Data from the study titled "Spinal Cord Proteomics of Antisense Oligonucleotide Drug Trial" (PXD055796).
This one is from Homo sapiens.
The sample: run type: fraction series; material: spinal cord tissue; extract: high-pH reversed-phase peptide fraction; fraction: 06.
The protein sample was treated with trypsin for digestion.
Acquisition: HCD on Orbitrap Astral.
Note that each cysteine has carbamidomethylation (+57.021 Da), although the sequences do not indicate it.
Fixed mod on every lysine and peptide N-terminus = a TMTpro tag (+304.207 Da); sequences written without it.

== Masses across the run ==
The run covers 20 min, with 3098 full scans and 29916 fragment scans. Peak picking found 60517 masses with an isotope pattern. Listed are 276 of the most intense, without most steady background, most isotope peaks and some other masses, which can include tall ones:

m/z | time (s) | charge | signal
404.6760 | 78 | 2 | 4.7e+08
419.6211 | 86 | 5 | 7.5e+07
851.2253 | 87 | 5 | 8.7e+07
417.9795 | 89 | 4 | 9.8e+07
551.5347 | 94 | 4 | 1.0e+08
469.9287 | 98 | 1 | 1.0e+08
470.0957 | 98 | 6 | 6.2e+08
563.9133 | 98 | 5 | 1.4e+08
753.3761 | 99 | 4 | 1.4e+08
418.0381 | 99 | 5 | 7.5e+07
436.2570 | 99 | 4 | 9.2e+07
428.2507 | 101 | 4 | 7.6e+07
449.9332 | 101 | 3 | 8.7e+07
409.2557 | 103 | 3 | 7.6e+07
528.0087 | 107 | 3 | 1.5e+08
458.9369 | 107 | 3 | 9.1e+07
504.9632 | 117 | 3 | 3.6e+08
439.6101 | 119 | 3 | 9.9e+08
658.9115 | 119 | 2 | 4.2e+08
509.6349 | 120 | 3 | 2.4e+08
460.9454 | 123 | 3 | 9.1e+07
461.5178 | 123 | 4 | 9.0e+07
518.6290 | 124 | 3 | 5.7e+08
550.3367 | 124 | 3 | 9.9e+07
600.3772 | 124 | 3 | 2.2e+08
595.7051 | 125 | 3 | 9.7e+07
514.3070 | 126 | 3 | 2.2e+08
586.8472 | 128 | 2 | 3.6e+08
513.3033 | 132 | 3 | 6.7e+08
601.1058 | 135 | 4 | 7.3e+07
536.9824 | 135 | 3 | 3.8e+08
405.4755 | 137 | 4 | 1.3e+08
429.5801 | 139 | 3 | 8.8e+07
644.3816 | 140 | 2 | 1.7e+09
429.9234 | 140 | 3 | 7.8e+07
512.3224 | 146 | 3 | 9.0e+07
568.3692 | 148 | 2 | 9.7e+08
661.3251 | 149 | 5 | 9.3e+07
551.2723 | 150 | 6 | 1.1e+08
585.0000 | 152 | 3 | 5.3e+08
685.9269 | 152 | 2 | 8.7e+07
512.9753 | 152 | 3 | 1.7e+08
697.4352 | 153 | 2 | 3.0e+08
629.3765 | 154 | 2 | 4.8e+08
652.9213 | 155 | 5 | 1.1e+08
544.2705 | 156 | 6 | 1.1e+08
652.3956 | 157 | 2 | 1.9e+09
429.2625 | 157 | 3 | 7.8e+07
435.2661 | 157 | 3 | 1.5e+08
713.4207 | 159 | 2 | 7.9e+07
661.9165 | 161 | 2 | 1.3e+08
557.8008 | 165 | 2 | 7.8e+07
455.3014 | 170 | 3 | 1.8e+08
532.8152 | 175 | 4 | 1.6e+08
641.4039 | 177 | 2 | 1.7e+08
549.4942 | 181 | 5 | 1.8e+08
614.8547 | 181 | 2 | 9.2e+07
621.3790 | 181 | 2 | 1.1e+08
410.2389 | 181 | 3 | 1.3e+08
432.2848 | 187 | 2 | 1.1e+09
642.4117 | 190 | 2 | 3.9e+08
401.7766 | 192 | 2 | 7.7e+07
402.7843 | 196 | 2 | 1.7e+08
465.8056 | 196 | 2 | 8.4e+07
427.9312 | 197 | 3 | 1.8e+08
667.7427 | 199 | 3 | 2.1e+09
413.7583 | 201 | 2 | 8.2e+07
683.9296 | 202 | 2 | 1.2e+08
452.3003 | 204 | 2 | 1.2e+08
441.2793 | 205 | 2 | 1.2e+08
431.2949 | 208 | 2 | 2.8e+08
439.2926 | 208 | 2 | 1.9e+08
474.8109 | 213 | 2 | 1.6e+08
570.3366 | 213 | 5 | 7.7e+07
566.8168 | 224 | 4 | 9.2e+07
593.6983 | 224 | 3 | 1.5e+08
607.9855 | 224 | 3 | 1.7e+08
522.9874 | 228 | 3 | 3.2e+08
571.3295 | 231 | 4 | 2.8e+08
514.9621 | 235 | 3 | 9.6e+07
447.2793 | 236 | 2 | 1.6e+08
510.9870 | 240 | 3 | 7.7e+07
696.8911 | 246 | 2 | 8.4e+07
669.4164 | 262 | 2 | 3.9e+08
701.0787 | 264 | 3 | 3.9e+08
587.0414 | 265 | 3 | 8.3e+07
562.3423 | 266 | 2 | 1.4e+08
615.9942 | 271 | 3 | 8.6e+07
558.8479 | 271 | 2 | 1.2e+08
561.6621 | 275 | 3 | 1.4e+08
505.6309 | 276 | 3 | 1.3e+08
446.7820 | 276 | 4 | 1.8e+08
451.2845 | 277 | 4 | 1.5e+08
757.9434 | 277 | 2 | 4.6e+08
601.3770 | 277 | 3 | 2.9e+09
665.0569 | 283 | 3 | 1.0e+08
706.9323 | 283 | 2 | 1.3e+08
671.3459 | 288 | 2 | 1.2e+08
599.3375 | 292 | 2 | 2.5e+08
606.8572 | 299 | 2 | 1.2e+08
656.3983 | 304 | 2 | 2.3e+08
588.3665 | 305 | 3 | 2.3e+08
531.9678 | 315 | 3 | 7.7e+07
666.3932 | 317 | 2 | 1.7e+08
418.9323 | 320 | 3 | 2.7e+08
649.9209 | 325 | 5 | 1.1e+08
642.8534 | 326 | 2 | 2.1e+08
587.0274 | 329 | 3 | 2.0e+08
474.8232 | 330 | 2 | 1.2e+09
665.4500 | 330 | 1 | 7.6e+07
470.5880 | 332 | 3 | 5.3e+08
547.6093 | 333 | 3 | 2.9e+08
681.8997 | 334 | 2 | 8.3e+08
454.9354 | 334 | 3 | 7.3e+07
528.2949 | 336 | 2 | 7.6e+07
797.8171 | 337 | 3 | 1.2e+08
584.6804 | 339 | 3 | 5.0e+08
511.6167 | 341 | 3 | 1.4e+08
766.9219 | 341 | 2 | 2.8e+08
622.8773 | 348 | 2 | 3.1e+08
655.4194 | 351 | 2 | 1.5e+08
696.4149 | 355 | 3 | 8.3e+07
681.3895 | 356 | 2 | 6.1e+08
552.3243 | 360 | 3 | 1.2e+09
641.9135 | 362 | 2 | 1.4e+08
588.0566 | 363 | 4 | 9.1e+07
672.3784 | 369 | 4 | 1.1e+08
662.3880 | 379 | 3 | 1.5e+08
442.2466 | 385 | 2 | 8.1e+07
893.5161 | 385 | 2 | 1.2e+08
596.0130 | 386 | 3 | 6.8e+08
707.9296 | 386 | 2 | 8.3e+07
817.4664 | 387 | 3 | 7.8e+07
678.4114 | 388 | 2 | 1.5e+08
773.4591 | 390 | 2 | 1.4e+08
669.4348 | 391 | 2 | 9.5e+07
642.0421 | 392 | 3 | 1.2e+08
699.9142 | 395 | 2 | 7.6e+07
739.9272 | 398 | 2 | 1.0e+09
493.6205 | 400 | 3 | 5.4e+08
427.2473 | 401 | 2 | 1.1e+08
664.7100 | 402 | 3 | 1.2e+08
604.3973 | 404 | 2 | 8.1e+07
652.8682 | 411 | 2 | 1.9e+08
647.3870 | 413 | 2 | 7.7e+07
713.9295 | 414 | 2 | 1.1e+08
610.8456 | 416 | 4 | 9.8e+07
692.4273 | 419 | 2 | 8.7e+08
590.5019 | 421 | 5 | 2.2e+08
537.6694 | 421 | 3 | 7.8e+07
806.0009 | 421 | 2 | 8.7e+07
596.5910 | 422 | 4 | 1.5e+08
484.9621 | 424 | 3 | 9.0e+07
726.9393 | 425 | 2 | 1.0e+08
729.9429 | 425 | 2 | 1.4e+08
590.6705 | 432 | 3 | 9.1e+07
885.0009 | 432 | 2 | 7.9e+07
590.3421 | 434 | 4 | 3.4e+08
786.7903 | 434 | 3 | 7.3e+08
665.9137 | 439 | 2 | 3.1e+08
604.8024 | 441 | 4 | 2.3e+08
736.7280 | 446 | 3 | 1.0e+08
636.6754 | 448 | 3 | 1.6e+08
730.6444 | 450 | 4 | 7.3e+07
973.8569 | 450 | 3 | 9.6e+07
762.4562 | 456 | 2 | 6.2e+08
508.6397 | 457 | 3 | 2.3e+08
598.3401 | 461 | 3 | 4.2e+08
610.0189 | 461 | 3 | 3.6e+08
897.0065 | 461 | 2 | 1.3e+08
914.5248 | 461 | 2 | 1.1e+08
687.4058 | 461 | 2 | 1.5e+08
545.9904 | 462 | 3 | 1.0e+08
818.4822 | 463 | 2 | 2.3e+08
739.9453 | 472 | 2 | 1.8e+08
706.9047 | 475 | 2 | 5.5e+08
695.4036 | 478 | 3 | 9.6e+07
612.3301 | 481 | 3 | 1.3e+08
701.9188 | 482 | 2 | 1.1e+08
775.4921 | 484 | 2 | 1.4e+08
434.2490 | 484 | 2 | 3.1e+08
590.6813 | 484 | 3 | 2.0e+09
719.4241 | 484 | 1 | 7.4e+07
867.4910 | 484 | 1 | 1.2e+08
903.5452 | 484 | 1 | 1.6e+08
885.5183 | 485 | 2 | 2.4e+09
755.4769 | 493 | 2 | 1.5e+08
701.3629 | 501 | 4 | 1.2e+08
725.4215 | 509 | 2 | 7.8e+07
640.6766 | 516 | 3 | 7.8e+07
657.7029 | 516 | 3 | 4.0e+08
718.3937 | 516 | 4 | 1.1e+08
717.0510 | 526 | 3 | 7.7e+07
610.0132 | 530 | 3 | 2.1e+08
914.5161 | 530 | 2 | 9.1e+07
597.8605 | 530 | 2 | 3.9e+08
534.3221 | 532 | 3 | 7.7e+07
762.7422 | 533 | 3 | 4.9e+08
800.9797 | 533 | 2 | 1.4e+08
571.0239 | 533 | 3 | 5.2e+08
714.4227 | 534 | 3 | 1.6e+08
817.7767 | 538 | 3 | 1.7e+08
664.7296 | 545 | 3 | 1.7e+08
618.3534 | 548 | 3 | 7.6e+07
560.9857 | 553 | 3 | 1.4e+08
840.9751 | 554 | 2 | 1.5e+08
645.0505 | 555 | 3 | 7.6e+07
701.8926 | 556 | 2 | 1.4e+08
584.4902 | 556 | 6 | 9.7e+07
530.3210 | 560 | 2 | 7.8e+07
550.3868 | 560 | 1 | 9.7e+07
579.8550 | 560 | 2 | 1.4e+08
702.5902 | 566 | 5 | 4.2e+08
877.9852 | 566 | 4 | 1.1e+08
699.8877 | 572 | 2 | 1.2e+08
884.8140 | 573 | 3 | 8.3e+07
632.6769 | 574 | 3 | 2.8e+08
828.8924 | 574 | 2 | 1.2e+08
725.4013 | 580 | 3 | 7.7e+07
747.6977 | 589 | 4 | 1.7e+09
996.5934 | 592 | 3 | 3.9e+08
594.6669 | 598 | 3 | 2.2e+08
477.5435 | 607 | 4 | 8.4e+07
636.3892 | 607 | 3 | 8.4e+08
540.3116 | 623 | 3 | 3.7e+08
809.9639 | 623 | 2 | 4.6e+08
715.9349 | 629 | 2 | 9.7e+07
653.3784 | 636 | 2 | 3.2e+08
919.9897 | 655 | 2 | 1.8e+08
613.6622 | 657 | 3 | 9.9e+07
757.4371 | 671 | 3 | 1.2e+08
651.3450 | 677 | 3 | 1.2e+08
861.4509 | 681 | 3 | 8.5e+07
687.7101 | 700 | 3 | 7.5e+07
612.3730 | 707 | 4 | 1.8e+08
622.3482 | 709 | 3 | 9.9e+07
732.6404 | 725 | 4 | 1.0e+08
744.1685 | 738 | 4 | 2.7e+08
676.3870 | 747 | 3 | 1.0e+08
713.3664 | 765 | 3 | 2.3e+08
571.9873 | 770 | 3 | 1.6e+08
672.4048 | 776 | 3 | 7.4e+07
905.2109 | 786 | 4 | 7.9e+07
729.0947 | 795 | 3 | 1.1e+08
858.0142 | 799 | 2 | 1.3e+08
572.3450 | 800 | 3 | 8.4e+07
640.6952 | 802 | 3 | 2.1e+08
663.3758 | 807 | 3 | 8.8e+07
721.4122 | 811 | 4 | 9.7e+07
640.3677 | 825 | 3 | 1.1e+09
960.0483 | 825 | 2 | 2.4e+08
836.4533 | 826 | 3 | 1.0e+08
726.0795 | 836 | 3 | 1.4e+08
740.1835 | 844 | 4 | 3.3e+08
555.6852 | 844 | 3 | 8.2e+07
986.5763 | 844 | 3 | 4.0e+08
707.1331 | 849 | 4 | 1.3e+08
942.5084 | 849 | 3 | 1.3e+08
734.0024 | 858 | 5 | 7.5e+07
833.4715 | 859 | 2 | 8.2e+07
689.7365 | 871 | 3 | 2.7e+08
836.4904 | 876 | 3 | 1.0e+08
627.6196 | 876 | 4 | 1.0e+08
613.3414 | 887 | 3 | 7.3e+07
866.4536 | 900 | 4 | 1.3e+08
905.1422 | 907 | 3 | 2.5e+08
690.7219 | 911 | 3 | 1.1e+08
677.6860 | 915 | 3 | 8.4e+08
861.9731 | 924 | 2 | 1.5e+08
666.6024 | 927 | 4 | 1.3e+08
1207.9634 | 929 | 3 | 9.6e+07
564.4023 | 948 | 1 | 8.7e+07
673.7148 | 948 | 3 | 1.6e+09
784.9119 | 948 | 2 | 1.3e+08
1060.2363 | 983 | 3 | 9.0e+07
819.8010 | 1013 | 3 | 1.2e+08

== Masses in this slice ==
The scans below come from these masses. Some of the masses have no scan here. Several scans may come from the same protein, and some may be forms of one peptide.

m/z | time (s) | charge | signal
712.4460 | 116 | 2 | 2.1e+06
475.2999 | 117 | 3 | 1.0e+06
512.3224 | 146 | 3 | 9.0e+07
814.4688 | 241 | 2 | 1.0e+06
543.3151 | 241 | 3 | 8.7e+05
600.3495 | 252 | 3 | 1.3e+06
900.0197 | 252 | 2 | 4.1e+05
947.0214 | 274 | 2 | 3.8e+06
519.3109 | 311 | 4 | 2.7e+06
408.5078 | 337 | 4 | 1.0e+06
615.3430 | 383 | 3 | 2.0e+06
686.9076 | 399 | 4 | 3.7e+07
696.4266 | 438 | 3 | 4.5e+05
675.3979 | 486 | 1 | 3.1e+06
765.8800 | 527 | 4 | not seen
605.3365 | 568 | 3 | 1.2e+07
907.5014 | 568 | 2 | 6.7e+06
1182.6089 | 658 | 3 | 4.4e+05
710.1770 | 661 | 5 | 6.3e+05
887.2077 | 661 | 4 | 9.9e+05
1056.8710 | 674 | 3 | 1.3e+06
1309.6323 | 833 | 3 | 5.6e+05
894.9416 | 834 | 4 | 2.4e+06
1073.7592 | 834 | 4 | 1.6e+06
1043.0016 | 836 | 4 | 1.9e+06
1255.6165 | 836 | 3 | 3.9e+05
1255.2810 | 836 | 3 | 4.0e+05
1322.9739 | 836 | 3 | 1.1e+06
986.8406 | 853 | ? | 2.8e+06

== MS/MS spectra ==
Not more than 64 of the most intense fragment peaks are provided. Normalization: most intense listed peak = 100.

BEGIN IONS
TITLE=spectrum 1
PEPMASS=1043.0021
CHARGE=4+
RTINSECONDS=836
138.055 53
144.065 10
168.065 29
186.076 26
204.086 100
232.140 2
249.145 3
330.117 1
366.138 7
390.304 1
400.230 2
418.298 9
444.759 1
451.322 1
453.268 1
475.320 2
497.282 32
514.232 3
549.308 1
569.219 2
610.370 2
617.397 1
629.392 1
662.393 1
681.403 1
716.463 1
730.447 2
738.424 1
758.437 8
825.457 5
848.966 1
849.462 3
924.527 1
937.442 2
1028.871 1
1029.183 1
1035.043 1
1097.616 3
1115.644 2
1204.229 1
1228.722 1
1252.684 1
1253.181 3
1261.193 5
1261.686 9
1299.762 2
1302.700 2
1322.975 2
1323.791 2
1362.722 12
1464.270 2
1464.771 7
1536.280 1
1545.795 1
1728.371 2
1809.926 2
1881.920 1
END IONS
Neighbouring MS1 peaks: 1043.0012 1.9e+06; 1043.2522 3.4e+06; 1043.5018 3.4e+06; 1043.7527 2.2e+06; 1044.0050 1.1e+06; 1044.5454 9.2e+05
What it could be: {"IGPGEPLELLCNVSGALPPAGR plus an N-glycan near 1648 Da; its composition is open": 0.90}
From: Immunoglobulin superfamily member 8 (IGSF8, Q969P0)
Assignments: 232.140 (y2 +GR); 400.230 (y4 +PA); 497.282 (y5 +P); 249.145 (y5(2+)); 610.370 (y6 +L); 681.403 (y7 +A); 738.424 (y8 +G); 825.457 (y9 +S); 924.527 (y10 +V); 418.298 (b1 +I); 475.320 (b2 +G); 629.392 (b4 +PG); 758.437 (b5 +E); 1097.616 (b8 +PLE); 1323.791 (b10 +LL); 390.304 (a1); 138.055 (HexNAc fragment oxonium); 144.065 (HexNAc fragment oxonium); 168.065 (HexNAc-2H2O oxonium); 186.076 (HexNAc-H2O oxonium); 204.086 (HexNAc oxonium); 366.138 (HexHexNAc oxonium); 1261.193 (Y0(2+)); 1362.722 (Y1(2+)); 1464.270 (Y2(2+)); 453.268 (int(PLEL)); 1261.686 (Y0(2+) 13C)

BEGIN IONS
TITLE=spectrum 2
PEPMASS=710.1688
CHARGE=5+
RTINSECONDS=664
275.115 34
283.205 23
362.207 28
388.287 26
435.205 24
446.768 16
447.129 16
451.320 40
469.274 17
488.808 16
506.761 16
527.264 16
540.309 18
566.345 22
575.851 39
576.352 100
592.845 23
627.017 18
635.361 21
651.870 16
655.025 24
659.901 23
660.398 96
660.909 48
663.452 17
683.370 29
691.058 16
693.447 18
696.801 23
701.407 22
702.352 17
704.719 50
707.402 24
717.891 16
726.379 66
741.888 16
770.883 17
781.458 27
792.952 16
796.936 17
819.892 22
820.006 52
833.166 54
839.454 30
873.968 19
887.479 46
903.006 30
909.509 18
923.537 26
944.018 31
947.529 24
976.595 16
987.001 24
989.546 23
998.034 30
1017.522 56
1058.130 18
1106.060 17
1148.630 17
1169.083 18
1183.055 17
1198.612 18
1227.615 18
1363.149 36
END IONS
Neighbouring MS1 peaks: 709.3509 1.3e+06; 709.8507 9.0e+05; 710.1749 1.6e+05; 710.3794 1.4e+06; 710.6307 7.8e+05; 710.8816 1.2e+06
What it could be: {"DIWKPAPCQICVCDNGAILCDK via the M+1 peak": 0.85}
From: Collagen alpha-2(V) chain (COL5A2, P05997)
Assignments: 451.320 (y1 +K); 566.345 (y2 +D); 726.379 (y3 +C); 839.454 (y4 +L); 576.352 (b4(2+)); 660.398 (b6(2+) +PA); 909.509 (b10(2+)); 989.546 (b11(2+) +C); 701.407 (b3-18); 447.129 (int(CDNG))

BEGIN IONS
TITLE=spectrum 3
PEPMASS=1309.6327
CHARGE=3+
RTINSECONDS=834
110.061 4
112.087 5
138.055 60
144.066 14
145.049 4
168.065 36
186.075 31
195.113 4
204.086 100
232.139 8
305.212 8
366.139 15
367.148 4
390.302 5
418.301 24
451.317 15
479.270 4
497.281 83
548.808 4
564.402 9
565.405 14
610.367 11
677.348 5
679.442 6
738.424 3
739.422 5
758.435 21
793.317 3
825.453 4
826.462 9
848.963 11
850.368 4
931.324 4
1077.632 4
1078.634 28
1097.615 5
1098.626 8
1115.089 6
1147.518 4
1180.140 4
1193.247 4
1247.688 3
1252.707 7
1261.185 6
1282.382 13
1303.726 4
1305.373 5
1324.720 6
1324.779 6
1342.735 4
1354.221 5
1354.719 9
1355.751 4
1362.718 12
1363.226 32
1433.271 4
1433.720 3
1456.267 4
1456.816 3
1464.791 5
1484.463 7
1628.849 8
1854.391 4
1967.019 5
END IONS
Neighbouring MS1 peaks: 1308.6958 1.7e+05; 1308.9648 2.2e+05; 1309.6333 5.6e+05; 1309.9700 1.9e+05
What it could be: {"IGPGEPLELLCNVSGALPPAGR, glycosylated (about 1404 Da of glycan, composition uncertain), taking the precursor as the M+2 isotope peak": 0.90}
From: Immunoglobulin superfamily member 8 (IGSF8, Q969P0)
Assignments: 232.139 (y2 +GR); 497.281 (y5 +PPA); 610.367 (y6 +L); 738.424 (y8 +GA); 825.453 (y9 +S); 418.301 (b1 +I); 758.435 (b5); 1097.615 (b8 +PLE); 390.302 (a1); 138.055 (HexNAc fragment oxonium); 144.066 (HexNAc fragment oxonium); 168.065 (HexNAc-2H2O oxonium); 186.075 (HexNAc-H2O oxonium); 204.086 (HexNAc oxonium); 366.139 (HexHexNAc oxonium); 1261.185 (Y0(2+)); 1362.718 (Y1(2+)); 195.113 (int(PP)); 112.087 (immonium R-17); 305.212 (cleaved tag); 1363.226 (Y1(2+) 13C)

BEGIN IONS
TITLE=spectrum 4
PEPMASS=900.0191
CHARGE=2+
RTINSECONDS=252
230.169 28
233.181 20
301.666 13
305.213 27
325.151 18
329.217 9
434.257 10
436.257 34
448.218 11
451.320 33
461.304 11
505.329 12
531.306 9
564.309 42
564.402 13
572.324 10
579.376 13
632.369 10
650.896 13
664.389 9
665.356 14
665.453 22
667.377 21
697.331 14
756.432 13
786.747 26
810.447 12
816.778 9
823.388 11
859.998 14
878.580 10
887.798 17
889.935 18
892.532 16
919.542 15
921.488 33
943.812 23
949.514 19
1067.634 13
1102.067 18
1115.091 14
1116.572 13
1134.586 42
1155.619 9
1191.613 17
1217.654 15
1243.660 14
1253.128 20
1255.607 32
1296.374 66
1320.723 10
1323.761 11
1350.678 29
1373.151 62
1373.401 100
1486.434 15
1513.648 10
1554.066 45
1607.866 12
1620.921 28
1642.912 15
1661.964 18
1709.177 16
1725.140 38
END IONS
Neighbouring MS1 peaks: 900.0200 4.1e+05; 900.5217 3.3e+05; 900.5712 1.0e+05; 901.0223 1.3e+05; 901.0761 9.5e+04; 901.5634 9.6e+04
What it could be: {"MQTQQVNTLK": 0.99}
From: Rho-associated protein kinase 2 (ROCK2, O75116)
Assignments: 451.320 (y1 +K); 564.402 (y2 +L); 665.453 (y3 +T); 878.580 (y5 +VN); 436.257 (b1 +M); 564.309 (b2 +Q); 665.356 (b3 +T); 921.488 (b5 +QQ); 1134.586 (b7 +VN); 1116.572 (b7-18); 305.213 (cleaved tag)

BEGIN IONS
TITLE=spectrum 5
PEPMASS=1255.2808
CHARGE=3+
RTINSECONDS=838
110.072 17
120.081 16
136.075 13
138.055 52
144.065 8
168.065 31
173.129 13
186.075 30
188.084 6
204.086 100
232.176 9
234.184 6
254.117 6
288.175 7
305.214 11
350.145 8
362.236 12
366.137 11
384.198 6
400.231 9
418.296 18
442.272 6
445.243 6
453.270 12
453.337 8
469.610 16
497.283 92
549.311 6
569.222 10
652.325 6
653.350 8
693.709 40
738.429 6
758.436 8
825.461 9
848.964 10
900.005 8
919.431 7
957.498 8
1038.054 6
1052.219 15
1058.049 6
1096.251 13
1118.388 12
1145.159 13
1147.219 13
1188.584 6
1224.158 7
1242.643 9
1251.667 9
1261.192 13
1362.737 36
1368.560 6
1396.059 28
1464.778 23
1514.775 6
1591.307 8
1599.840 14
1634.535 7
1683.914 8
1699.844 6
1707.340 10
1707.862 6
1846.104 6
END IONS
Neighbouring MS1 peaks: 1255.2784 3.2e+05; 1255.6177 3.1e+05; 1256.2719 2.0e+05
What it could be: {"IGPGEPLELLCNVSGALPPAGR, glycosylated (about 1241 Da of glycan, composition uncertain), taking the precursor as the M+1 isotope peak": 0.90}
From: Immunoglobulin superfamily member 8 (IGSF8, Q969P0)
Assignments: 400.231 (y4); 497.283 (y5 +P); 738.429 (y8 +GAL); 825.461 (y9 +S); 418.296 (b1 +I); 758.436 (b5); 138.055 (HexNAc fragment oxonium); 144.065 (HexNAc fragment oxonium); 168.065 (HexNAc-2H2O oxonium); 186.075 (HexNAc-H2O oxonium); 204.086 (HexNAc oxonium); 366.137 (HexHexNAc oxonium); 957.498 (Y1+Fuc(3+)); 1261.192 (Y0(2+)); 1362.737 (Y1(2+)); 1707.340 (Y5(2+)); 453.270 (int(PLEL)); 305.214 (cleaved tag)

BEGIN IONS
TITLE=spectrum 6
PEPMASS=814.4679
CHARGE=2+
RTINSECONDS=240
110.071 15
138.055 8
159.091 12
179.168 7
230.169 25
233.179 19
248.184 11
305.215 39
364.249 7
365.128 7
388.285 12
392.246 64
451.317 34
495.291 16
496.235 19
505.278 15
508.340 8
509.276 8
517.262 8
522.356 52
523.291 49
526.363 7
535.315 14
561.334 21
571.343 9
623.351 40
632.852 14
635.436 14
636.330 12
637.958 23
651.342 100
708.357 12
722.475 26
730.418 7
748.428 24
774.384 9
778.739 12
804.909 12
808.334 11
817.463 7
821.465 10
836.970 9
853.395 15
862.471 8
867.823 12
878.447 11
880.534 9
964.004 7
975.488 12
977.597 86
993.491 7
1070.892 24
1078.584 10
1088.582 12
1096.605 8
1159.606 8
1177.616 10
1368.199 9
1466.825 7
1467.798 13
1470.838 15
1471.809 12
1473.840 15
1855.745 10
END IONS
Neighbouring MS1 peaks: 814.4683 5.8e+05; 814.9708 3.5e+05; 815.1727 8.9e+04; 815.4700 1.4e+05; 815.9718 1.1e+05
What it could be: {"SMQPGTSLAK": 0.99}
From: tRNA methyltransferase 10 homolog C (TRMT10C, Q7L0Y3)
Assignments: 451.317 (y1 +K); 522.356 (y2 +A); 635.436 (y3 +L); 722.475 (y4 +S); 880.534 (y6 +GT); 977.597 (y7 +P); 392.246 (b1 +S); 523.291 (b2 +M); 651.342 (b3 +Q); 993.491 (b7); 1177.616 (b9 +LA); 505.278 (b2-18); 975.488 (b7-18); 1088.582 (b8-18); 1159.606 (b9-18); 364.249 (a1); 495.291 (a2); 623.351 (a3); 305.215 (cleaved tag)

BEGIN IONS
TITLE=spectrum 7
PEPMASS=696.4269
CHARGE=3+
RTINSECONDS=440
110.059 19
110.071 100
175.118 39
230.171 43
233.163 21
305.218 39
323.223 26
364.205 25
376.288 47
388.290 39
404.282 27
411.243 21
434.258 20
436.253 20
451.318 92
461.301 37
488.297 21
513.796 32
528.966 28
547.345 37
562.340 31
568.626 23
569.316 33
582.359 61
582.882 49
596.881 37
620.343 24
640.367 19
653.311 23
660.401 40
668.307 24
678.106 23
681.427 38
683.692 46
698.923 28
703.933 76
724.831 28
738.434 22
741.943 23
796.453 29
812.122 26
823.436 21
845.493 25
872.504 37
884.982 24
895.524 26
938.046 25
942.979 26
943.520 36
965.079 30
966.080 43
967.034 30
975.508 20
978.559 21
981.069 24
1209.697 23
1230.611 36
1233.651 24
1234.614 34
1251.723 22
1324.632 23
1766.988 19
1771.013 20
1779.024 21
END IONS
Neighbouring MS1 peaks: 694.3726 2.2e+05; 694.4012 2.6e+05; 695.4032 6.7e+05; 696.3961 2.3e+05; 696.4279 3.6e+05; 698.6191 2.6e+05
What it could be: {"VKQEVVDVMK": 0.99}
From: Golgin subfamily A member 4 (GOLGA4, Q13439)
Assignments: 451.318 (y1 +K); 582.359 (y2 +M); 681.427 (y3 +V); 796.453 (y4 +D); 895.524 (y5 +V); 404.282 (b1 +V); 547.345 (b4(2+) +KQE); 596.881 (b5(2+) +V); 703.933 (b7(2+) +VD); 376.288 (a1)

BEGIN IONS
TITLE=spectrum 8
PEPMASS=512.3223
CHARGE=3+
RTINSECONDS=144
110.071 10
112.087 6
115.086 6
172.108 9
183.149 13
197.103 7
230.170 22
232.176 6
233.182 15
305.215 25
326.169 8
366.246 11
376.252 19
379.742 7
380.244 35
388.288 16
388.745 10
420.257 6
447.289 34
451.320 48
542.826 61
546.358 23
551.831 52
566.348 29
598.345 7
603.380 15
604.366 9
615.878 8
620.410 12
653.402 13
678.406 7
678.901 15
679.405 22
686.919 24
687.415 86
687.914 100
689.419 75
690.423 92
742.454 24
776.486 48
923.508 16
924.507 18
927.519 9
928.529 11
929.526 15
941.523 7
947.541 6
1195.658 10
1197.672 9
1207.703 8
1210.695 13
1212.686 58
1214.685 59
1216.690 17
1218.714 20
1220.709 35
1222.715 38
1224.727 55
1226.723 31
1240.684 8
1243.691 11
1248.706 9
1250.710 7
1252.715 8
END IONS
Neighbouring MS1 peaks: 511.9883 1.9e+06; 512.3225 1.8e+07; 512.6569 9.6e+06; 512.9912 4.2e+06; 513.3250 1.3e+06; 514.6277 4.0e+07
What it could be: {"AAVGRPLDK": 0.99}
From: Programmed cell death 6-interacting protein (PDCD6IP, Q8WUM4)
Assignments: 451.320 (y1 +K); 566.348 (y2 +D); 776.486 (y4 +PL); 388.745 (y4(2+)); 376.252 (b1 +A); 447.289 (b2 +A); 546.358 (b3 +V); 603.380 (b4 +G); 380.244 (b5(2+) +R); 542.826 (b8(2+) +PLD); 379.742 (y4-18(2+)); 742.454 (b5-17); 420.257 (b6-17(2+)); 326.169 (int(PLD)); 112.087 (immonium R-17); 305.215 (cleaved tag)

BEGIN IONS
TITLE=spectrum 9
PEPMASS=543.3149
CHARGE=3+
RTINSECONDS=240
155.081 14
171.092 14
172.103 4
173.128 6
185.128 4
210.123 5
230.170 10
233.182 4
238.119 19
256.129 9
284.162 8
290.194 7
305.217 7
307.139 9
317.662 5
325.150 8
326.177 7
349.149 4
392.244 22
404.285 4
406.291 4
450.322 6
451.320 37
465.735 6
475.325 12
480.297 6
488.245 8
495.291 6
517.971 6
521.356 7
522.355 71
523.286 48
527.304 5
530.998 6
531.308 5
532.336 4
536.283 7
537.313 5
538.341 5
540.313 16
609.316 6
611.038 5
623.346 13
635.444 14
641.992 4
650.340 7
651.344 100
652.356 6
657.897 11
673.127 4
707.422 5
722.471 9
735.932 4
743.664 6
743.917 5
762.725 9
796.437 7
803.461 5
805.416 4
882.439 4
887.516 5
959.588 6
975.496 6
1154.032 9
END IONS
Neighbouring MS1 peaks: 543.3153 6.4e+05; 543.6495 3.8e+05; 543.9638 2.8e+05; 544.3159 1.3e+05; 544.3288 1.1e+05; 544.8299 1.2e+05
The same neutral mass as scan 6, in a different charge state and at about the same time. Recurring here: scan 6's b1, b2, b3, y1, y2, y3 and y4.
What it could be: {"SMQPGTSLAK": 0.99}
From: tRNA methyltransferase 10 homolog C (TRMT10C, Q7L0Y3)
Assignments: 451.320 (y1 +K); 522.355 (y2 +A); 635.444 (y3 +L); 722.471 (y4 +S); 392.244 (b1 +S); 523.286 (b2 +M); 651.344 (b3 +Q); 805.416 (b5 +PG); 959.588 (y7-18); 480.297 (y7-18(2+)); 975.496 (b7-18); 495.291 (a2); 623.346 (a3); 537.313 (parent-18(3+)); 155.081 (int(PG)); 185.128 (int(LA)); 238.119 (int(PGT-18)); 256.129 (int(PGT))

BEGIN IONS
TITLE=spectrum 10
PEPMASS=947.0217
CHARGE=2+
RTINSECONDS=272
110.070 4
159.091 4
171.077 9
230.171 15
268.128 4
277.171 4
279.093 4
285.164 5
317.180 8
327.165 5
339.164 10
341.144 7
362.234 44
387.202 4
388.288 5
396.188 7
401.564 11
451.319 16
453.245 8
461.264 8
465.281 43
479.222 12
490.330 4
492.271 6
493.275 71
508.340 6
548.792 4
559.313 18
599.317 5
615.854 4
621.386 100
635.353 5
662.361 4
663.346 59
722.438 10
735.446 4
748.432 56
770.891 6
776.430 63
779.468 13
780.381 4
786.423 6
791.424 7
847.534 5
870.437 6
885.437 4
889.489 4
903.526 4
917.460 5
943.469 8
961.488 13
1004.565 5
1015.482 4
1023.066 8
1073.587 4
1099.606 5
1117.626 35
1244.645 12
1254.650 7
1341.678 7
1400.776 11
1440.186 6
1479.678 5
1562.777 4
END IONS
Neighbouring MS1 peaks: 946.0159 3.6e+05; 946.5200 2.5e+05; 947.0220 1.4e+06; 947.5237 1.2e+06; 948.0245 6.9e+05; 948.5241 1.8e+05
What it could be: {"GMP[Oxidation]GLP[Oxidation]GPAGTP[Oxidation]GK": 0.75}
From: Collagen alpha-2(V) chain (COL5A2, P05997), if the peptide is right
Assignments: 451.319 (y1 +K); 508.340 (y2 +G); 621.386 (y3 +P[Oxidation]); 722.438 (y4 +T); 779.468 (y5 +G); 1004.565 (y8 +GPA); 1117.626 (y9 +P[Oxidation]); 559.313 (y9(2+)); 615.854 (y10(2+) +L); 1400.776 (y12 +P[Oxidation]G); 362.234 (b1 +G); 493.275 (b2 +M); 663.346 (b4 +P[Oxidation]G); 776.430 (b5 +L); 889.489 (b6 +P[Oxidation]); 490.330 (y2-18); 1099.606 (y9-18); 635.353 (y11-18(2+)); 1254.650 (b11-18); 465.281 (a2); 748.432 (a5); 171.077 (int(P[Oxidation]G)); 268.128 (int(P[Oxidation]GP)); 327.165 (int(PAGT)); 339.164 (int(P[Oxidation]GPA)); 396.188 (int(P[Oxidation]GPAG))

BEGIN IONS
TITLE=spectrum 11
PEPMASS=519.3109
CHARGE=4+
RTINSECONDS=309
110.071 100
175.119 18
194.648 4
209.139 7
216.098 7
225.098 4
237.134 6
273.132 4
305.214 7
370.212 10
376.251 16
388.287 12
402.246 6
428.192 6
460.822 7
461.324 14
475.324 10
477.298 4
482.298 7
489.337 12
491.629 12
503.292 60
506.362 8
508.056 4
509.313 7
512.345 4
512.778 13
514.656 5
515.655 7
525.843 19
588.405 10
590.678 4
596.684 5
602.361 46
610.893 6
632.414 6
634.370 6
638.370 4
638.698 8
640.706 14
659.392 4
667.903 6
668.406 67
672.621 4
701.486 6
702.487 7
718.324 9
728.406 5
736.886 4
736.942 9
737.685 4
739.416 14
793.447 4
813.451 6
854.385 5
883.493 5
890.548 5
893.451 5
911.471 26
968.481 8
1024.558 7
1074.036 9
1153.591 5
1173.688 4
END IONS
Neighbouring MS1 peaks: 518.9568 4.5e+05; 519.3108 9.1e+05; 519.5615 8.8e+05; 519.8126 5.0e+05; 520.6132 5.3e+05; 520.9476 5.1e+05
What it could be: {"AIKELGDHVTNLR": 0.99}
From: Ferritin heavy chain (FTH1, P02794)
Assignments: 175.119 (y1 +R); 402.246 (y3 +NL); 503.292 (y4 +T); 602.361 (y5 +V); 739.416 (y6 +H); 370.212 (y6(2+)); 911.471 (y8 +GD); 1024.558 (y9 +L); 512.778 (y9(2+)); 1153.591 (y10 +E); 793.447 (y11(2+) +K); 376.251 (b1 +A); 489.337 (b2 +I); 461.324 (b3(2+) +K); 525.843 (b4(2+) +E); 610.893 (b6(2+) +LG); 668.406 (b7(2+) +D); 736.942 (b8(2+) +H); 491.629 (b8(3+)); 893.451 (y8-18); 209.139 (int(HV-28)); 216.098 (int(TN)); 237.134 (int(HV)); 110.071 (immonium H); 305.214 (cleaved tag)

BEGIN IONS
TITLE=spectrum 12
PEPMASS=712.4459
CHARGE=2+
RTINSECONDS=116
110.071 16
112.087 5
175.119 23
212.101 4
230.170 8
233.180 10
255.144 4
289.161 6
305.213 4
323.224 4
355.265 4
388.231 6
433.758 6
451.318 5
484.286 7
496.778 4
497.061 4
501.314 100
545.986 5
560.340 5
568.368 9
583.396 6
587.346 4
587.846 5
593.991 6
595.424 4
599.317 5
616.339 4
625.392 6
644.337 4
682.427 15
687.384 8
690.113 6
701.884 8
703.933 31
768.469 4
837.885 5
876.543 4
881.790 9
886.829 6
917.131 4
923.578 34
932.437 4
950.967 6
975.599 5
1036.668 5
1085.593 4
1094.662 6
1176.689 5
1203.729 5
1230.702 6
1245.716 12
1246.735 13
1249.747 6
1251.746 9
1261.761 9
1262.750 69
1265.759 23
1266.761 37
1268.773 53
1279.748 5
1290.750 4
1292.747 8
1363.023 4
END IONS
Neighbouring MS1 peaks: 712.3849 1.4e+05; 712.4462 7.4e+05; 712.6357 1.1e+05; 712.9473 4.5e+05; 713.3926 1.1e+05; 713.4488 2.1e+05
What it could be: {"KADLVNR": 0.99}
From: Programmed cell death 6-interacting protein (PDCD6IP, Q8WUM4)
Assignments: 175.119 (y1 +R); 289.161 (y2 +N); 388.231 (y3 +V); 501.314 (y4 +L); 616.339 (y5 +D); 687.384 (y6 +A); 923.578 (b3 +KAD); 1036.668 (b4 +L); 568.368 (b5(2+) +V); 625.392 (b6(2+) +N); 484.286 (y4-17); 599.317 (y5-17); 703.933 (parent-17(2+)); 112.087 (immonium R-17); 305.213 (cleaved tag)

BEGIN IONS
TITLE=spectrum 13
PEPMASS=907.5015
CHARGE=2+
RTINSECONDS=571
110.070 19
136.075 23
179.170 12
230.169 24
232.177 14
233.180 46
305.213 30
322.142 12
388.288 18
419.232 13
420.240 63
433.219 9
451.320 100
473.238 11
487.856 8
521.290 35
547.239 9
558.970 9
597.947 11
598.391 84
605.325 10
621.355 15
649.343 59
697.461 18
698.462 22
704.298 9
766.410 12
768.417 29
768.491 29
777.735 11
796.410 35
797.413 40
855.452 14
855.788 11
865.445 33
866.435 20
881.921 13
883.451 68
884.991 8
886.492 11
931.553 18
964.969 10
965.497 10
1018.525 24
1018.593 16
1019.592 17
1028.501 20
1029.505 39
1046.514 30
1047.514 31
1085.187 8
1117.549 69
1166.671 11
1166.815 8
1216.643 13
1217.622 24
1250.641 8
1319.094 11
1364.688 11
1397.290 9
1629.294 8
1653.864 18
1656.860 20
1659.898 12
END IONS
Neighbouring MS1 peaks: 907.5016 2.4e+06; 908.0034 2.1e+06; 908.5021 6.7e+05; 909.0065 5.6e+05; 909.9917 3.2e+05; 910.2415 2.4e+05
What it could be: {"DTQFSYAVFK": 0.99}
From: Immunoglobulin superfamily member 8 (IGSF8, Q969P0)
Assignments: 451.320 (y1 +K); 598.391 (y2 +F); 697.461 (y3 +V); 768.491 (y4 +A); 931.553 (y5 +Y); 1018.593 (y6 +S); 420.240 (b1 +D); 521.290 (b2 +T); 649.343 (b3 +Q); 796.410 (b4 +F); 883.451 (b5 +S); 1046.514 (b6 +Y); 1117.549 (b7 +A); 865.445 (b5-18); 866.435 (b5-17); 1028.501 (b6-18); 1029.505 (b6-17); 621.355 (a3); 768.417 (a4); 855.452 (a5); 322.142 (int(SYA)); 136.075 (immonium Y); 305.213 (cleaved tag); 1019.592 (y6 13C); 1047.514 (b6 13C)

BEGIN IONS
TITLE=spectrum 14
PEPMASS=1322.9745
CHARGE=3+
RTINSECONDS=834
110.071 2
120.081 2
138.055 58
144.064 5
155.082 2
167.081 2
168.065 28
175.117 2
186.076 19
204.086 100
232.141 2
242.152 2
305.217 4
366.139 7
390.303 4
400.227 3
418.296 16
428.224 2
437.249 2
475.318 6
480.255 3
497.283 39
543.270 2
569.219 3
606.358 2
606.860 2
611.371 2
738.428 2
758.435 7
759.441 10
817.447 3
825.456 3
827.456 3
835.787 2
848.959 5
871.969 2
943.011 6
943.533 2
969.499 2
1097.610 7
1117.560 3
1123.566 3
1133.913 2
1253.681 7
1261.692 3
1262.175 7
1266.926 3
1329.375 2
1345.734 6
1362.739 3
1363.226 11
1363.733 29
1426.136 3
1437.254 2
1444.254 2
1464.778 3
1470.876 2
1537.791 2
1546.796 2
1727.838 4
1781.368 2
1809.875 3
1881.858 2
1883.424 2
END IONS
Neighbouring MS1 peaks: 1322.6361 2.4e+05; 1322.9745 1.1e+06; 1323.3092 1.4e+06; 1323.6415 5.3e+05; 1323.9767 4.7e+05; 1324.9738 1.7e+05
What it could be: unassigned

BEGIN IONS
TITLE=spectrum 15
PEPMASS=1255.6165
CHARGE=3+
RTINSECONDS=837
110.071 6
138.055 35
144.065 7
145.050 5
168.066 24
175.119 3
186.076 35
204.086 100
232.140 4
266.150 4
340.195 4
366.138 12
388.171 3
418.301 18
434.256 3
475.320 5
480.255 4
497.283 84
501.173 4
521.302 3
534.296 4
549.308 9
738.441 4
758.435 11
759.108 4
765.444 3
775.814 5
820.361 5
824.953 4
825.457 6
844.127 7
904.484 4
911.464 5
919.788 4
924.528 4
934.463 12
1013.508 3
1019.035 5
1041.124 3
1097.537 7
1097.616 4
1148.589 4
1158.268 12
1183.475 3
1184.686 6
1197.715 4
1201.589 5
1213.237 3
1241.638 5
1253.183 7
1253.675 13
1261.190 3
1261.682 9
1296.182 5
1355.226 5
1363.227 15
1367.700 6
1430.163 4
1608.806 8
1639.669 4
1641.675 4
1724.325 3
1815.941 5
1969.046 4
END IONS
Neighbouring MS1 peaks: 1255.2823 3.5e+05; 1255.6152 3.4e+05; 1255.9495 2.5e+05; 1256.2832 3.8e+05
What it could be: no reliable match

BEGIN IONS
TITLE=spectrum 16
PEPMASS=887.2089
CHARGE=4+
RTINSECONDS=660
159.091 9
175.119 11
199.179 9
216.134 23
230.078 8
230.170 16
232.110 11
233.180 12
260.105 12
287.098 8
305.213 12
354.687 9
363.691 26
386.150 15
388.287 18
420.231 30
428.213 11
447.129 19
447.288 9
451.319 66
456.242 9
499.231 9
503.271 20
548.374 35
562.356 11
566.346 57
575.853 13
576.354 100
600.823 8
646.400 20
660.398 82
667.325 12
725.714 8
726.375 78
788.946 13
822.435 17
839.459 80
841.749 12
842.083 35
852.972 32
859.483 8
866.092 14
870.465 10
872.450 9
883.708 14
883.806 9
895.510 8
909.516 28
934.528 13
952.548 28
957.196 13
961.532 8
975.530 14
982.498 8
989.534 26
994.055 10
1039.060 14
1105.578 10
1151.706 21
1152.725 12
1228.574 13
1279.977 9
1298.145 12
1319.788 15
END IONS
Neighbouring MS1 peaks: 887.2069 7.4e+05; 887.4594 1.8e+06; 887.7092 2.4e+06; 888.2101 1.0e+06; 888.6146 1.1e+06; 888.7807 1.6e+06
What it could be: {"DIWKPAPCQICVCDNGAILCDK": 0.99}
From: Collagen alpha-2(V) chain (COL5A2, P05997)
Assignments: 451.319 (y1 +K); 566.346 (y2 +D); 726.375 (y3 +C); 363.691 (y3(2+)); 839.459 (y4 +L); 420.231 (y4(2+)); 952.548 (y5 +I); 1151.706 (b4); 576.354 (b4(2+)); 1319.788 (b6 +PA); 660.398 (b6(2+)); 788.946 (b8(2+) +PC); 852.972 (b9(2+) +Q); 909.516 (b10(2+) +I); 989.534 (b11(2+) +C); 1039.060 (b12(2+) +V); 354.687 (y3-18(2+)); 822.435 (y4-17); 934.528 (y5-18); 230.078 (int(DN)); 232.110 (int(CV-28)); 260.105 (int(CV)); 287.098 (int(DNG)); 386.150 (int(PCQ)); 447.129 (int(CDNG)); 499.231 (int(PCQI)); 667.325 (int(PAPCQI)); 159.091 (immonium W); 305.213 (cleaved tag)

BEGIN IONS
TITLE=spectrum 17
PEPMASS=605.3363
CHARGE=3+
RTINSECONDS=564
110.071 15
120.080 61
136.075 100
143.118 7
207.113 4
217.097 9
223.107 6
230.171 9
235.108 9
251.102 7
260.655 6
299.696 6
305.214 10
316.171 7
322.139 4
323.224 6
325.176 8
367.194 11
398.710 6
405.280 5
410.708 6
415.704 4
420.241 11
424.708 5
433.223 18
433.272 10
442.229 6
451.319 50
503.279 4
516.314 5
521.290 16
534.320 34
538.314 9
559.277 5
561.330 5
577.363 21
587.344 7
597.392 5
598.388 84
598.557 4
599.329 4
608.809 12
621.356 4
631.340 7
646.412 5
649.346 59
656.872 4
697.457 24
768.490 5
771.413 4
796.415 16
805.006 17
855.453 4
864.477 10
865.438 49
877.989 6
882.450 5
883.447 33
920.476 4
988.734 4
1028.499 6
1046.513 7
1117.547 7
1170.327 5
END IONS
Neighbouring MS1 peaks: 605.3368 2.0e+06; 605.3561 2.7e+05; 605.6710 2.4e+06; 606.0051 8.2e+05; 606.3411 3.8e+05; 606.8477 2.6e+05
Same neutral mass as scan 13, in a different charge state and at about the same time. The peaks in common include that scan's b4, b5, b6, b7, y1, y2, y3 and y4.
What it could be: {"DTQFSYAVFK": 0.99}
From: Immunoglobulin superfamily member 8 (IGSF8, Q969P0)
Assignments: 451.319 (y1 +K); 598.388 (y2 +F); 299.696 (y2(2+)); 697.457 (y3 +V); 768.490 (y4 +A); 420.241 (b1 +D); 521.290 (b2 +T); 649.346 (b3 +Q); 796.415 (b4 +F); 883.447 (b5 +S); 1046.513 (b6 +Y); 1117.547 (b7 +A); 503.279 (b2-18); 631.340 (b3-18); 865.438 (b5-18); 1028.499 (b6-18); 621.356 (a3); 855.453 (a5); 599.329 (parent-18(3+)); 207.113 (int(FS-28)); 217.097 (int(FS-18)); 223.107 (int(SY-28)); 235.108 (int(FS)); 251.102 (int(SY)); 322.139 (int(SYA)); 120.080 (immonium F); 136.075 (immonium Y); 305.214 (cleaved tag)

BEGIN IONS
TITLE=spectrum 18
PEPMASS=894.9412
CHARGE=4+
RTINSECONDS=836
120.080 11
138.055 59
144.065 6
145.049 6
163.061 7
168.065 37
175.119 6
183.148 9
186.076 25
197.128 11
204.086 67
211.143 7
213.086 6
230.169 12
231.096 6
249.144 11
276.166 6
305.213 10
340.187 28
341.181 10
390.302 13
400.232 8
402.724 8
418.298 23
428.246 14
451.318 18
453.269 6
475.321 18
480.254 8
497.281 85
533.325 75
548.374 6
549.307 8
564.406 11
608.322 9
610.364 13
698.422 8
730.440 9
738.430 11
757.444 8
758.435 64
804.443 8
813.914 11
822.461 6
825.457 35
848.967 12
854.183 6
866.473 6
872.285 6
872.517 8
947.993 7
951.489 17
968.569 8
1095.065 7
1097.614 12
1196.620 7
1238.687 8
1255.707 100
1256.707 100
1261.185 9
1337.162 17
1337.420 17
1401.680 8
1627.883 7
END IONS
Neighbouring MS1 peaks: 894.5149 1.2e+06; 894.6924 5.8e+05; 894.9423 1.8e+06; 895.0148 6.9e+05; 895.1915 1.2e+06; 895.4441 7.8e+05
What it could be: {"IGPGEPLELLCN[Glycan:HexNAc2Hex4]VSGALPPAGR via the M+1 peak": 0.90}
From: Immunoglobulin superfamily member 8 (IGSF8, Q969P0)
Assignments: 175.119 (y1 +R); 400.232 (y4 +PAG); 497.281 (y5 +P); 249.144 (y5(2+)); 610.364 (y6 +L); 738.430 (y8 +GA); 825.457 (y9 +S); 418.298 (b1 +I); 475.321 (b2 +G); 758.435 (b5 +PGE); 968.569 (b7 +PL); 1097.614 (b8 +E); 480.254 (y5-17); 390.302 (a1); 730.440 (a5); 138.055 (HexNAc fragment oxonium); 144.065 (HexNAc fragment oxonium); 168.065 (HexNAc-2H2O oxonium); 186.076 (HexNAc-H2O oxonium); 204.086 (HexNAc oxonium); 854.183 (Y5(4+)); 1261.185 (Y0(2+)); 183.148 (int(PL-28)); 211.143 (int(PL)); 340.187 (int(EPL)); 453.269 (int(PLEL)); 305.213 (cleaved tag)

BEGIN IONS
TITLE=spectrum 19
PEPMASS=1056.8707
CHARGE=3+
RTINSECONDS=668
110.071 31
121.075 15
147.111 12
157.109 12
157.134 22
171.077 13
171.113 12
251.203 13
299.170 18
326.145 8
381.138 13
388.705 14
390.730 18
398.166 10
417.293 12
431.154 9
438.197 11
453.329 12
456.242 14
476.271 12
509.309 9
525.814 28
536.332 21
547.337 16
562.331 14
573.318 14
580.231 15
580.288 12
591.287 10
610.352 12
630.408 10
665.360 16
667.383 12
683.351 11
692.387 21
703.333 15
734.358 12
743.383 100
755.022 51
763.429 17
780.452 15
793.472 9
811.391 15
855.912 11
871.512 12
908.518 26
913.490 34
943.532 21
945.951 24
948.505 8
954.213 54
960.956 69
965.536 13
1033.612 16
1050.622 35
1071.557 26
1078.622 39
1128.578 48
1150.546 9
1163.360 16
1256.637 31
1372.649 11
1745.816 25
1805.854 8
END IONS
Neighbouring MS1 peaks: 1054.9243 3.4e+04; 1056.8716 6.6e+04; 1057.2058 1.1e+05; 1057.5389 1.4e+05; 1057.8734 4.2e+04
What it could be: {"GFTGLQGLP[Oxidation]GPP[Oxidation]GPNGEQGSAGIP[Oxidation]GPFGPR": 0.70}
From: Collagen alpha-2(V) chain (COL5A2, P05997), if the peptide is right
Assignments: 573.318 (y5); 743.383 (y7 +P[Oxidation]G); 913.490 (y9 +GI); 1071.557 (y11 +SA); 1128.578 (y12 +G); 1256.637 (y13 +Q); 855.912 (y18(2+)); 960.956 (y20(2+) +PP[Oxidation]); 509.309 (b2 +GF); 610.352 (b3 +T); 780.452 (b5 +GL); 908.518 (b6 +Q); 965.536 (b7 +G); 1078.622 (b8 +L); 157.109 (y1-18); 1805.854 (y19-18); 948.505 (b7-17); 1050.622 (a8); 299.170 (int(GLQ)); 326.145 (int(GPNG)); 398.166 (int(PNGE)); 438.197 (int(P[Oxidation]GPP[Oxidation]G))

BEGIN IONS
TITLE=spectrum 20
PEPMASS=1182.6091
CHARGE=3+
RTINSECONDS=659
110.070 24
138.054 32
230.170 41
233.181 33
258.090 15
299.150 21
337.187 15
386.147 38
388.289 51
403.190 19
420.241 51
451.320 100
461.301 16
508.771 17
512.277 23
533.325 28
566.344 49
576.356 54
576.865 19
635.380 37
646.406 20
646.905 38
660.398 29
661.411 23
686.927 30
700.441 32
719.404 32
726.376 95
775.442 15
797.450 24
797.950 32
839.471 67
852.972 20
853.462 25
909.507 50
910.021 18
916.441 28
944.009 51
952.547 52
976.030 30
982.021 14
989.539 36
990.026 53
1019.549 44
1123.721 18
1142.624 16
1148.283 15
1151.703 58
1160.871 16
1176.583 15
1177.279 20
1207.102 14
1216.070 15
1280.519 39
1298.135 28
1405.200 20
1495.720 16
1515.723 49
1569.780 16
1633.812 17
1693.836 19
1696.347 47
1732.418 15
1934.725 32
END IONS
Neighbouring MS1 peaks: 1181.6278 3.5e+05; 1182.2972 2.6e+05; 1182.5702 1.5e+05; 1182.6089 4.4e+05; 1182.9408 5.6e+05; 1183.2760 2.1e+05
Same neutral mass as scan 16, in a different charge state and at about the same time. Recurring here: that scan's b9(2+), b10(2+), b11(2+), y1, y2, y3, y4 and y5.
What it could be: {"DIWKPAPCQICVCDNGAILCDK": 0.99}
From: Collagen alpha-2(V) chain (COL5A2, P05997)
Assignments: 451.320 (y1 +K); 566.344 (y2 +D); 726.376 (y3 +C); 839.471 (y4 +L); 952.547 (y5 +I); 420.241 (b1 +D); 533.325 (b2 +I); 719.404 (b3 +W); 1151.703 (b4 +K); 576.356 (b4(2+)); 660.398 (b6(2+) +PA); 852.972 (b9(2+) +PCQ); 909.507 (b10(2+) +I); 989.539 (b11(2+) +C); 1176.583 (b14(2+) +VCD); 1405.200 (y19-18(2+)); 386.147 (int(PCQ))

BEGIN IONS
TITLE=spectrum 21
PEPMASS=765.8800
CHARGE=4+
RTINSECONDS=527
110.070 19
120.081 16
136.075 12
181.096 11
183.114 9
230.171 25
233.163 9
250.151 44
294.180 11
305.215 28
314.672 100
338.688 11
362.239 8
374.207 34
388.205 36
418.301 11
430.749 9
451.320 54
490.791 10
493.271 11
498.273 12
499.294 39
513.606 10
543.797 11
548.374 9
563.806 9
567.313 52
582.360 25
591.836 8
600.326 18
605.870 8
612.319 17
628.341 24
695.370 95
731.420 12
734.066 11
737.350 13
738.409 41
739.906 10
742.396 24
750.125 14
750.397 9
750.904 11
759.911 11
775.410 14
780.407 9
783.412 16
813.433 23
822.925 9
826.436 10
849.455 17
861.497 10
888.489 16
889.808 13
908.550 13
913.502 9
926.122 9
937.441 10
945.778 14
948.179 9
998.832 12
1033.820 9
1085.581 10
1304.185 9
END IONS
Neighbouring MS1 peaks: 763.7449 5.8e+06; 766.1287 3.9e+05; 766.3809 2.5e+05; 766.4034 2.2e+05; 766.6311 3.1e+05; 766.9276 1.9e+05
What it could be: {"GHEFIPTLYHFPTNCEACMK": 0.99}
From: Rho-associated protein kinase 2 (ROCK2, O75116)
Assignments: 451.320 (y1 +K); 582.360 (y2 +M); 742.396 (y3 +C); 813.433 (y4 +A); 362.239 (b1 +G); 499.294 (b2 +H); 250.151 (b2(2+)); 628.341 (b3 +E); 314.672 (b3(2+)); 775.410 (b4 +F); 388.205 (b4(2+)); 888.489 (b5 +I); 493.271 (b6(2+) +P); 543.797 (b7(2+) +T); 750.397 (b10(2+) +LYH); 110.070 (immonium H); 120.081 (immonium F); 136.075 (immonium Y); 305.215 (cleaved tag); 750.904 (b10(2+) 13C)

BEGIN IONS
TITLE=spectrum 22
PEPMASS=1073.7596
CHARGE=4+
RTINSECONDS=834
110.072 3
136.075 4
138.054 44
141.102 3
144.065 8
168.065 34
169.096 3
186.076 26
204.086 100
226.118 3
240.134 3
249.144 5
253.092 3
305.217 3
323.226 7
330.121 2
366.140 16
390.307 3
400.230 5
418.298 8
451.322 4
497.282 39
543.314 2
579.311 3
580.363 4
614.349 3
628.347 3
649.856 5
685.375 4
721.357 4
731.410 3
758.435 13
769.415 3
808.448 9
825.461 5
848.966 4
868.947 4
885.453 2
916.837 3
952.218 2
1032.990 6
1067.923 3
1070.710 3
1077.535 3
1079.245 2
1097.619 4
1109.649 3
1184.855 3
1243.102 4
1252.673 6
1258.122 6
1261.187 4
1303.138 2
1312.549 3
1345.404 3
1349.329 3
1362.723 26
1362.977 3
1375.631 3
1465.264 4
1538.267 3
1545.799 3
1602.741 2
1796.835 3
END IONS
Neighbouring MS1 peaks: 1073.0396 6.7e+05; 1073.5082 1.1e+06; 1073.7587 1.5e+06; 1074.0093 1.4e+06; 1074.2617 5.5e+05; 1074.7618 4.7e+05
What it could be: {"IGPGEPLELLCNVSGALPPAGR, glycosylated (about 1769 Da of glycan, composition uncertain), taking the precursor as the M+2 isotope peak": 0.90}
From: Immunoglobulin superfamily member 8 (IGSF8, Q969P0)
Assignments: 400.230 (y4); 497.282 (y5 +P); 249.144 (y5(2+)); 825.461 (y9); 418.298 (b1 +I); 758.435 (b5); 1097.619 (b8 +PLE); 390.307 (a1); 138.054 (HexNAc fragment oxonium); 144.065 (HexNAc fragment oxonium); 168.065 (HexNAc-2H2O oxonium); 186.076 (HexNAc-H2O oxonium); 204.086 (HexNAc oxonium); 366.140 (HexHexNAc oxonium); 1261.187 (Y0(2+)); 1362.723 (Y1(2+)); 141.102 (int(PA-28)); 169.096 (int(PA)); 226.118 (int(PAG))

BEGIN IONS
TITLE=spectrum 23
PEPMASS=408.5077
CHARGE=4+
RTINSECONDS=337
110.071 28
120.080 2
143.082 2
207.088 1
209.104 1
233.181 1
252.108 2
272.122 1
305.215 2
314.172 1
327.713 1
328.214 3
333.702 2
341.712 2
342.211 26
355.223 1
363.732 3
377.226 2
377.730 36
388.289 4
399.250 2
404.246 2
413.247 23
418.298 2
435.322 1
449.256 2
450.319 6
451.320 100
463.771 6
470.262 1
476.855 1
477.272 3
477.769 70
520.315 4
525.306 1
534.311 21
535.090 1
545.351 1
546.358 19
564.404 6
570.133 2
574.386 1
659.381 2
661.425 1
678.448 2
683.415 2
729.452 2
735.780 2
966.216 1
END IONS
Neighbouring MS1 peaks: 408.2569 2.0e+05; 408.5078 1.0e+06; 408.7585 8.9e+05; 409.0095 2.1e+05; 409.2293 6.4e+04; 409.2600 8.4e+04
What it could be: {"LQHAAELIK": 0.99}
From: Programmed cell death 6-interacting protein (PDCD6IP, Q8WUM4)
Assignments: 451.320 (y1 +K); 564.404 (y2 +I); 418.298 (b1 +L); 546.358 (b2 +Q); 683.415 (b3 +H); 342.211 (b3(2+)); 377.730 (b4(2+) +A); 413.247 (b5(2+) +A); 477.769 (b6(2+) +E); 534.311 (b7(2+) +L); 525.306 (b7-18(2+)); 143.082 (int(AA)); 209.104 (int(HA)); 272.122 (int(AAE)); 314.172 (int(AEL)); 110.071 (immonium H); 305.215 (cleaved tag)

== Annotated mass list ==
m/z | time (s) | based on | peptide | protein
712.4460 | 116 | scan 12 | KADLVNR | PDCD6IP
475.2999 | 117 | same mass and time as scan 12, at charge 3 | KADLVNR | PDCD6IP
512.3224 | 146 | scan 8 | AAVGRPLDK | PDCD6IP
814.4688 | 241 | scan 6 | SMQPGTSLAK | TRMT10C
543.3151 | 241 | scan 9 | SMQPGTSLAK | TRMT10C
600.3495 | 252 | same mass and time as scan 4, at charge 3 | MQTQQVNTLK | ROCK2
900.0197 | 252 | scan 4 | MQTQQVNTLK | ROCK2
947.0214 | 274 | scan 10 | GMP[Oxidation]GLP[Oxidation]GPAGTP[Oxidation]GK (uncertain) | COL5A2, if the peptide is right
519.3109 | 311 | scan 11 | AIKELGDHVTNLR | FTH1
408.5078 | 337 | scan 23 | LQHAAELIK | PDCD6IP
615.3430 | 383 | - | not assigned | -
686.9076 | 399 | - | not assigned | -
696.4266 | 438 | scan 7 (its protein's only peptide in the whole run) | VKQEVVDVMK | GOLGA4 (rests on one peptide)
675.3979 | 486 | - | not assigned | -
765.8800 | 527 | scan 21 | GHEFIPTLYHFPTNCEACMK | ROCK2
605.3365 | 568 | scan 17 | DTQFSYAVFK | IGSF8
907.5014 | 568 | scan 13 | DTQFSYAVFK | IGSF8
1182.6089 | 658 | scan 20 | DIWKPAPCQICVCDNGAILCDK | COL5A2
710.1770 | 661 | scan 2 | DIWKPAPCQICVCDNGAILCDK via the M+1 peak | COL5A2
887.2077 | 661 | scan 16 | DIWKPAPCQICVCDNGAILCDK | COL5A2
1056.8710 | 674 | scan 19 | GFTGLQGLP[Oxidation]GPP[Oxidation]GPNGEQGSAGIP[Oxidation]GPFGPR (uncertain) | COL5A2, if the peptide is right
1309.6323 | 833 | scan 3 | IGPGEPLELLCNVSGALPPAGR carrying about 1404 Da of N-glycan of unsettled composition, taking the precursor as the M+2 isotope peak | IGSF8
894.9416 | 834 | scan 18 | IGPGEPLELLCN[Glycan:HexNAc2Hex4]VSGALPPAGR via the M+1 peak | IGSF8
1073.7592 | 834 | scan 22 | IGPGEPLELLCNVSGALPPAGR carrying about 1769 Da of N-glycan of unsettled composition, taking the precursor as the M+2 isotope peak | IGSF8
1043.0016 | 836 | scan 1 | IGPGEPLELLCNVSGALPPAGR carrying about 1648 Da of N-glycan of unsettled composition | IGSF8
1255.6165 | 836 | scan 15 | not assigned | -
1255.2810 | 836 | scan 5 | IGPGEPLELLCNVSGALPPAGR carrying about 1241 Da of N-glycan of unsettled composition, taking the precursor as the M+1 isotope peak | IGSF8
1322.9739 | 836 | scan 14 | not assigned | -
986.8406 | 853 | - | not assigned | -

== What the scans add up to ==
- Scans 1, 3, 5, 13, 17, 18 and 22: 2 peptides of Immunoglobulin superfamily member 8 (IGSF8, Q969P0). These scans cover residues 83-92 and 316-337 of its 613 residues.
- Scans 4 and 21: 2 peptides of Rho-associated protein kinase 2 (ROCK2, O75116). These scans cover residues 812-821 and 1260-1279 of its 1388 residues.
- Scans 8, 12 and 23: 3 peptides of Programmed cell death 6-interacting protein (PDCD6IP, Q8WUM4). These scans cover residues 52-60, 277-285 and 374-380 of its 868 residues.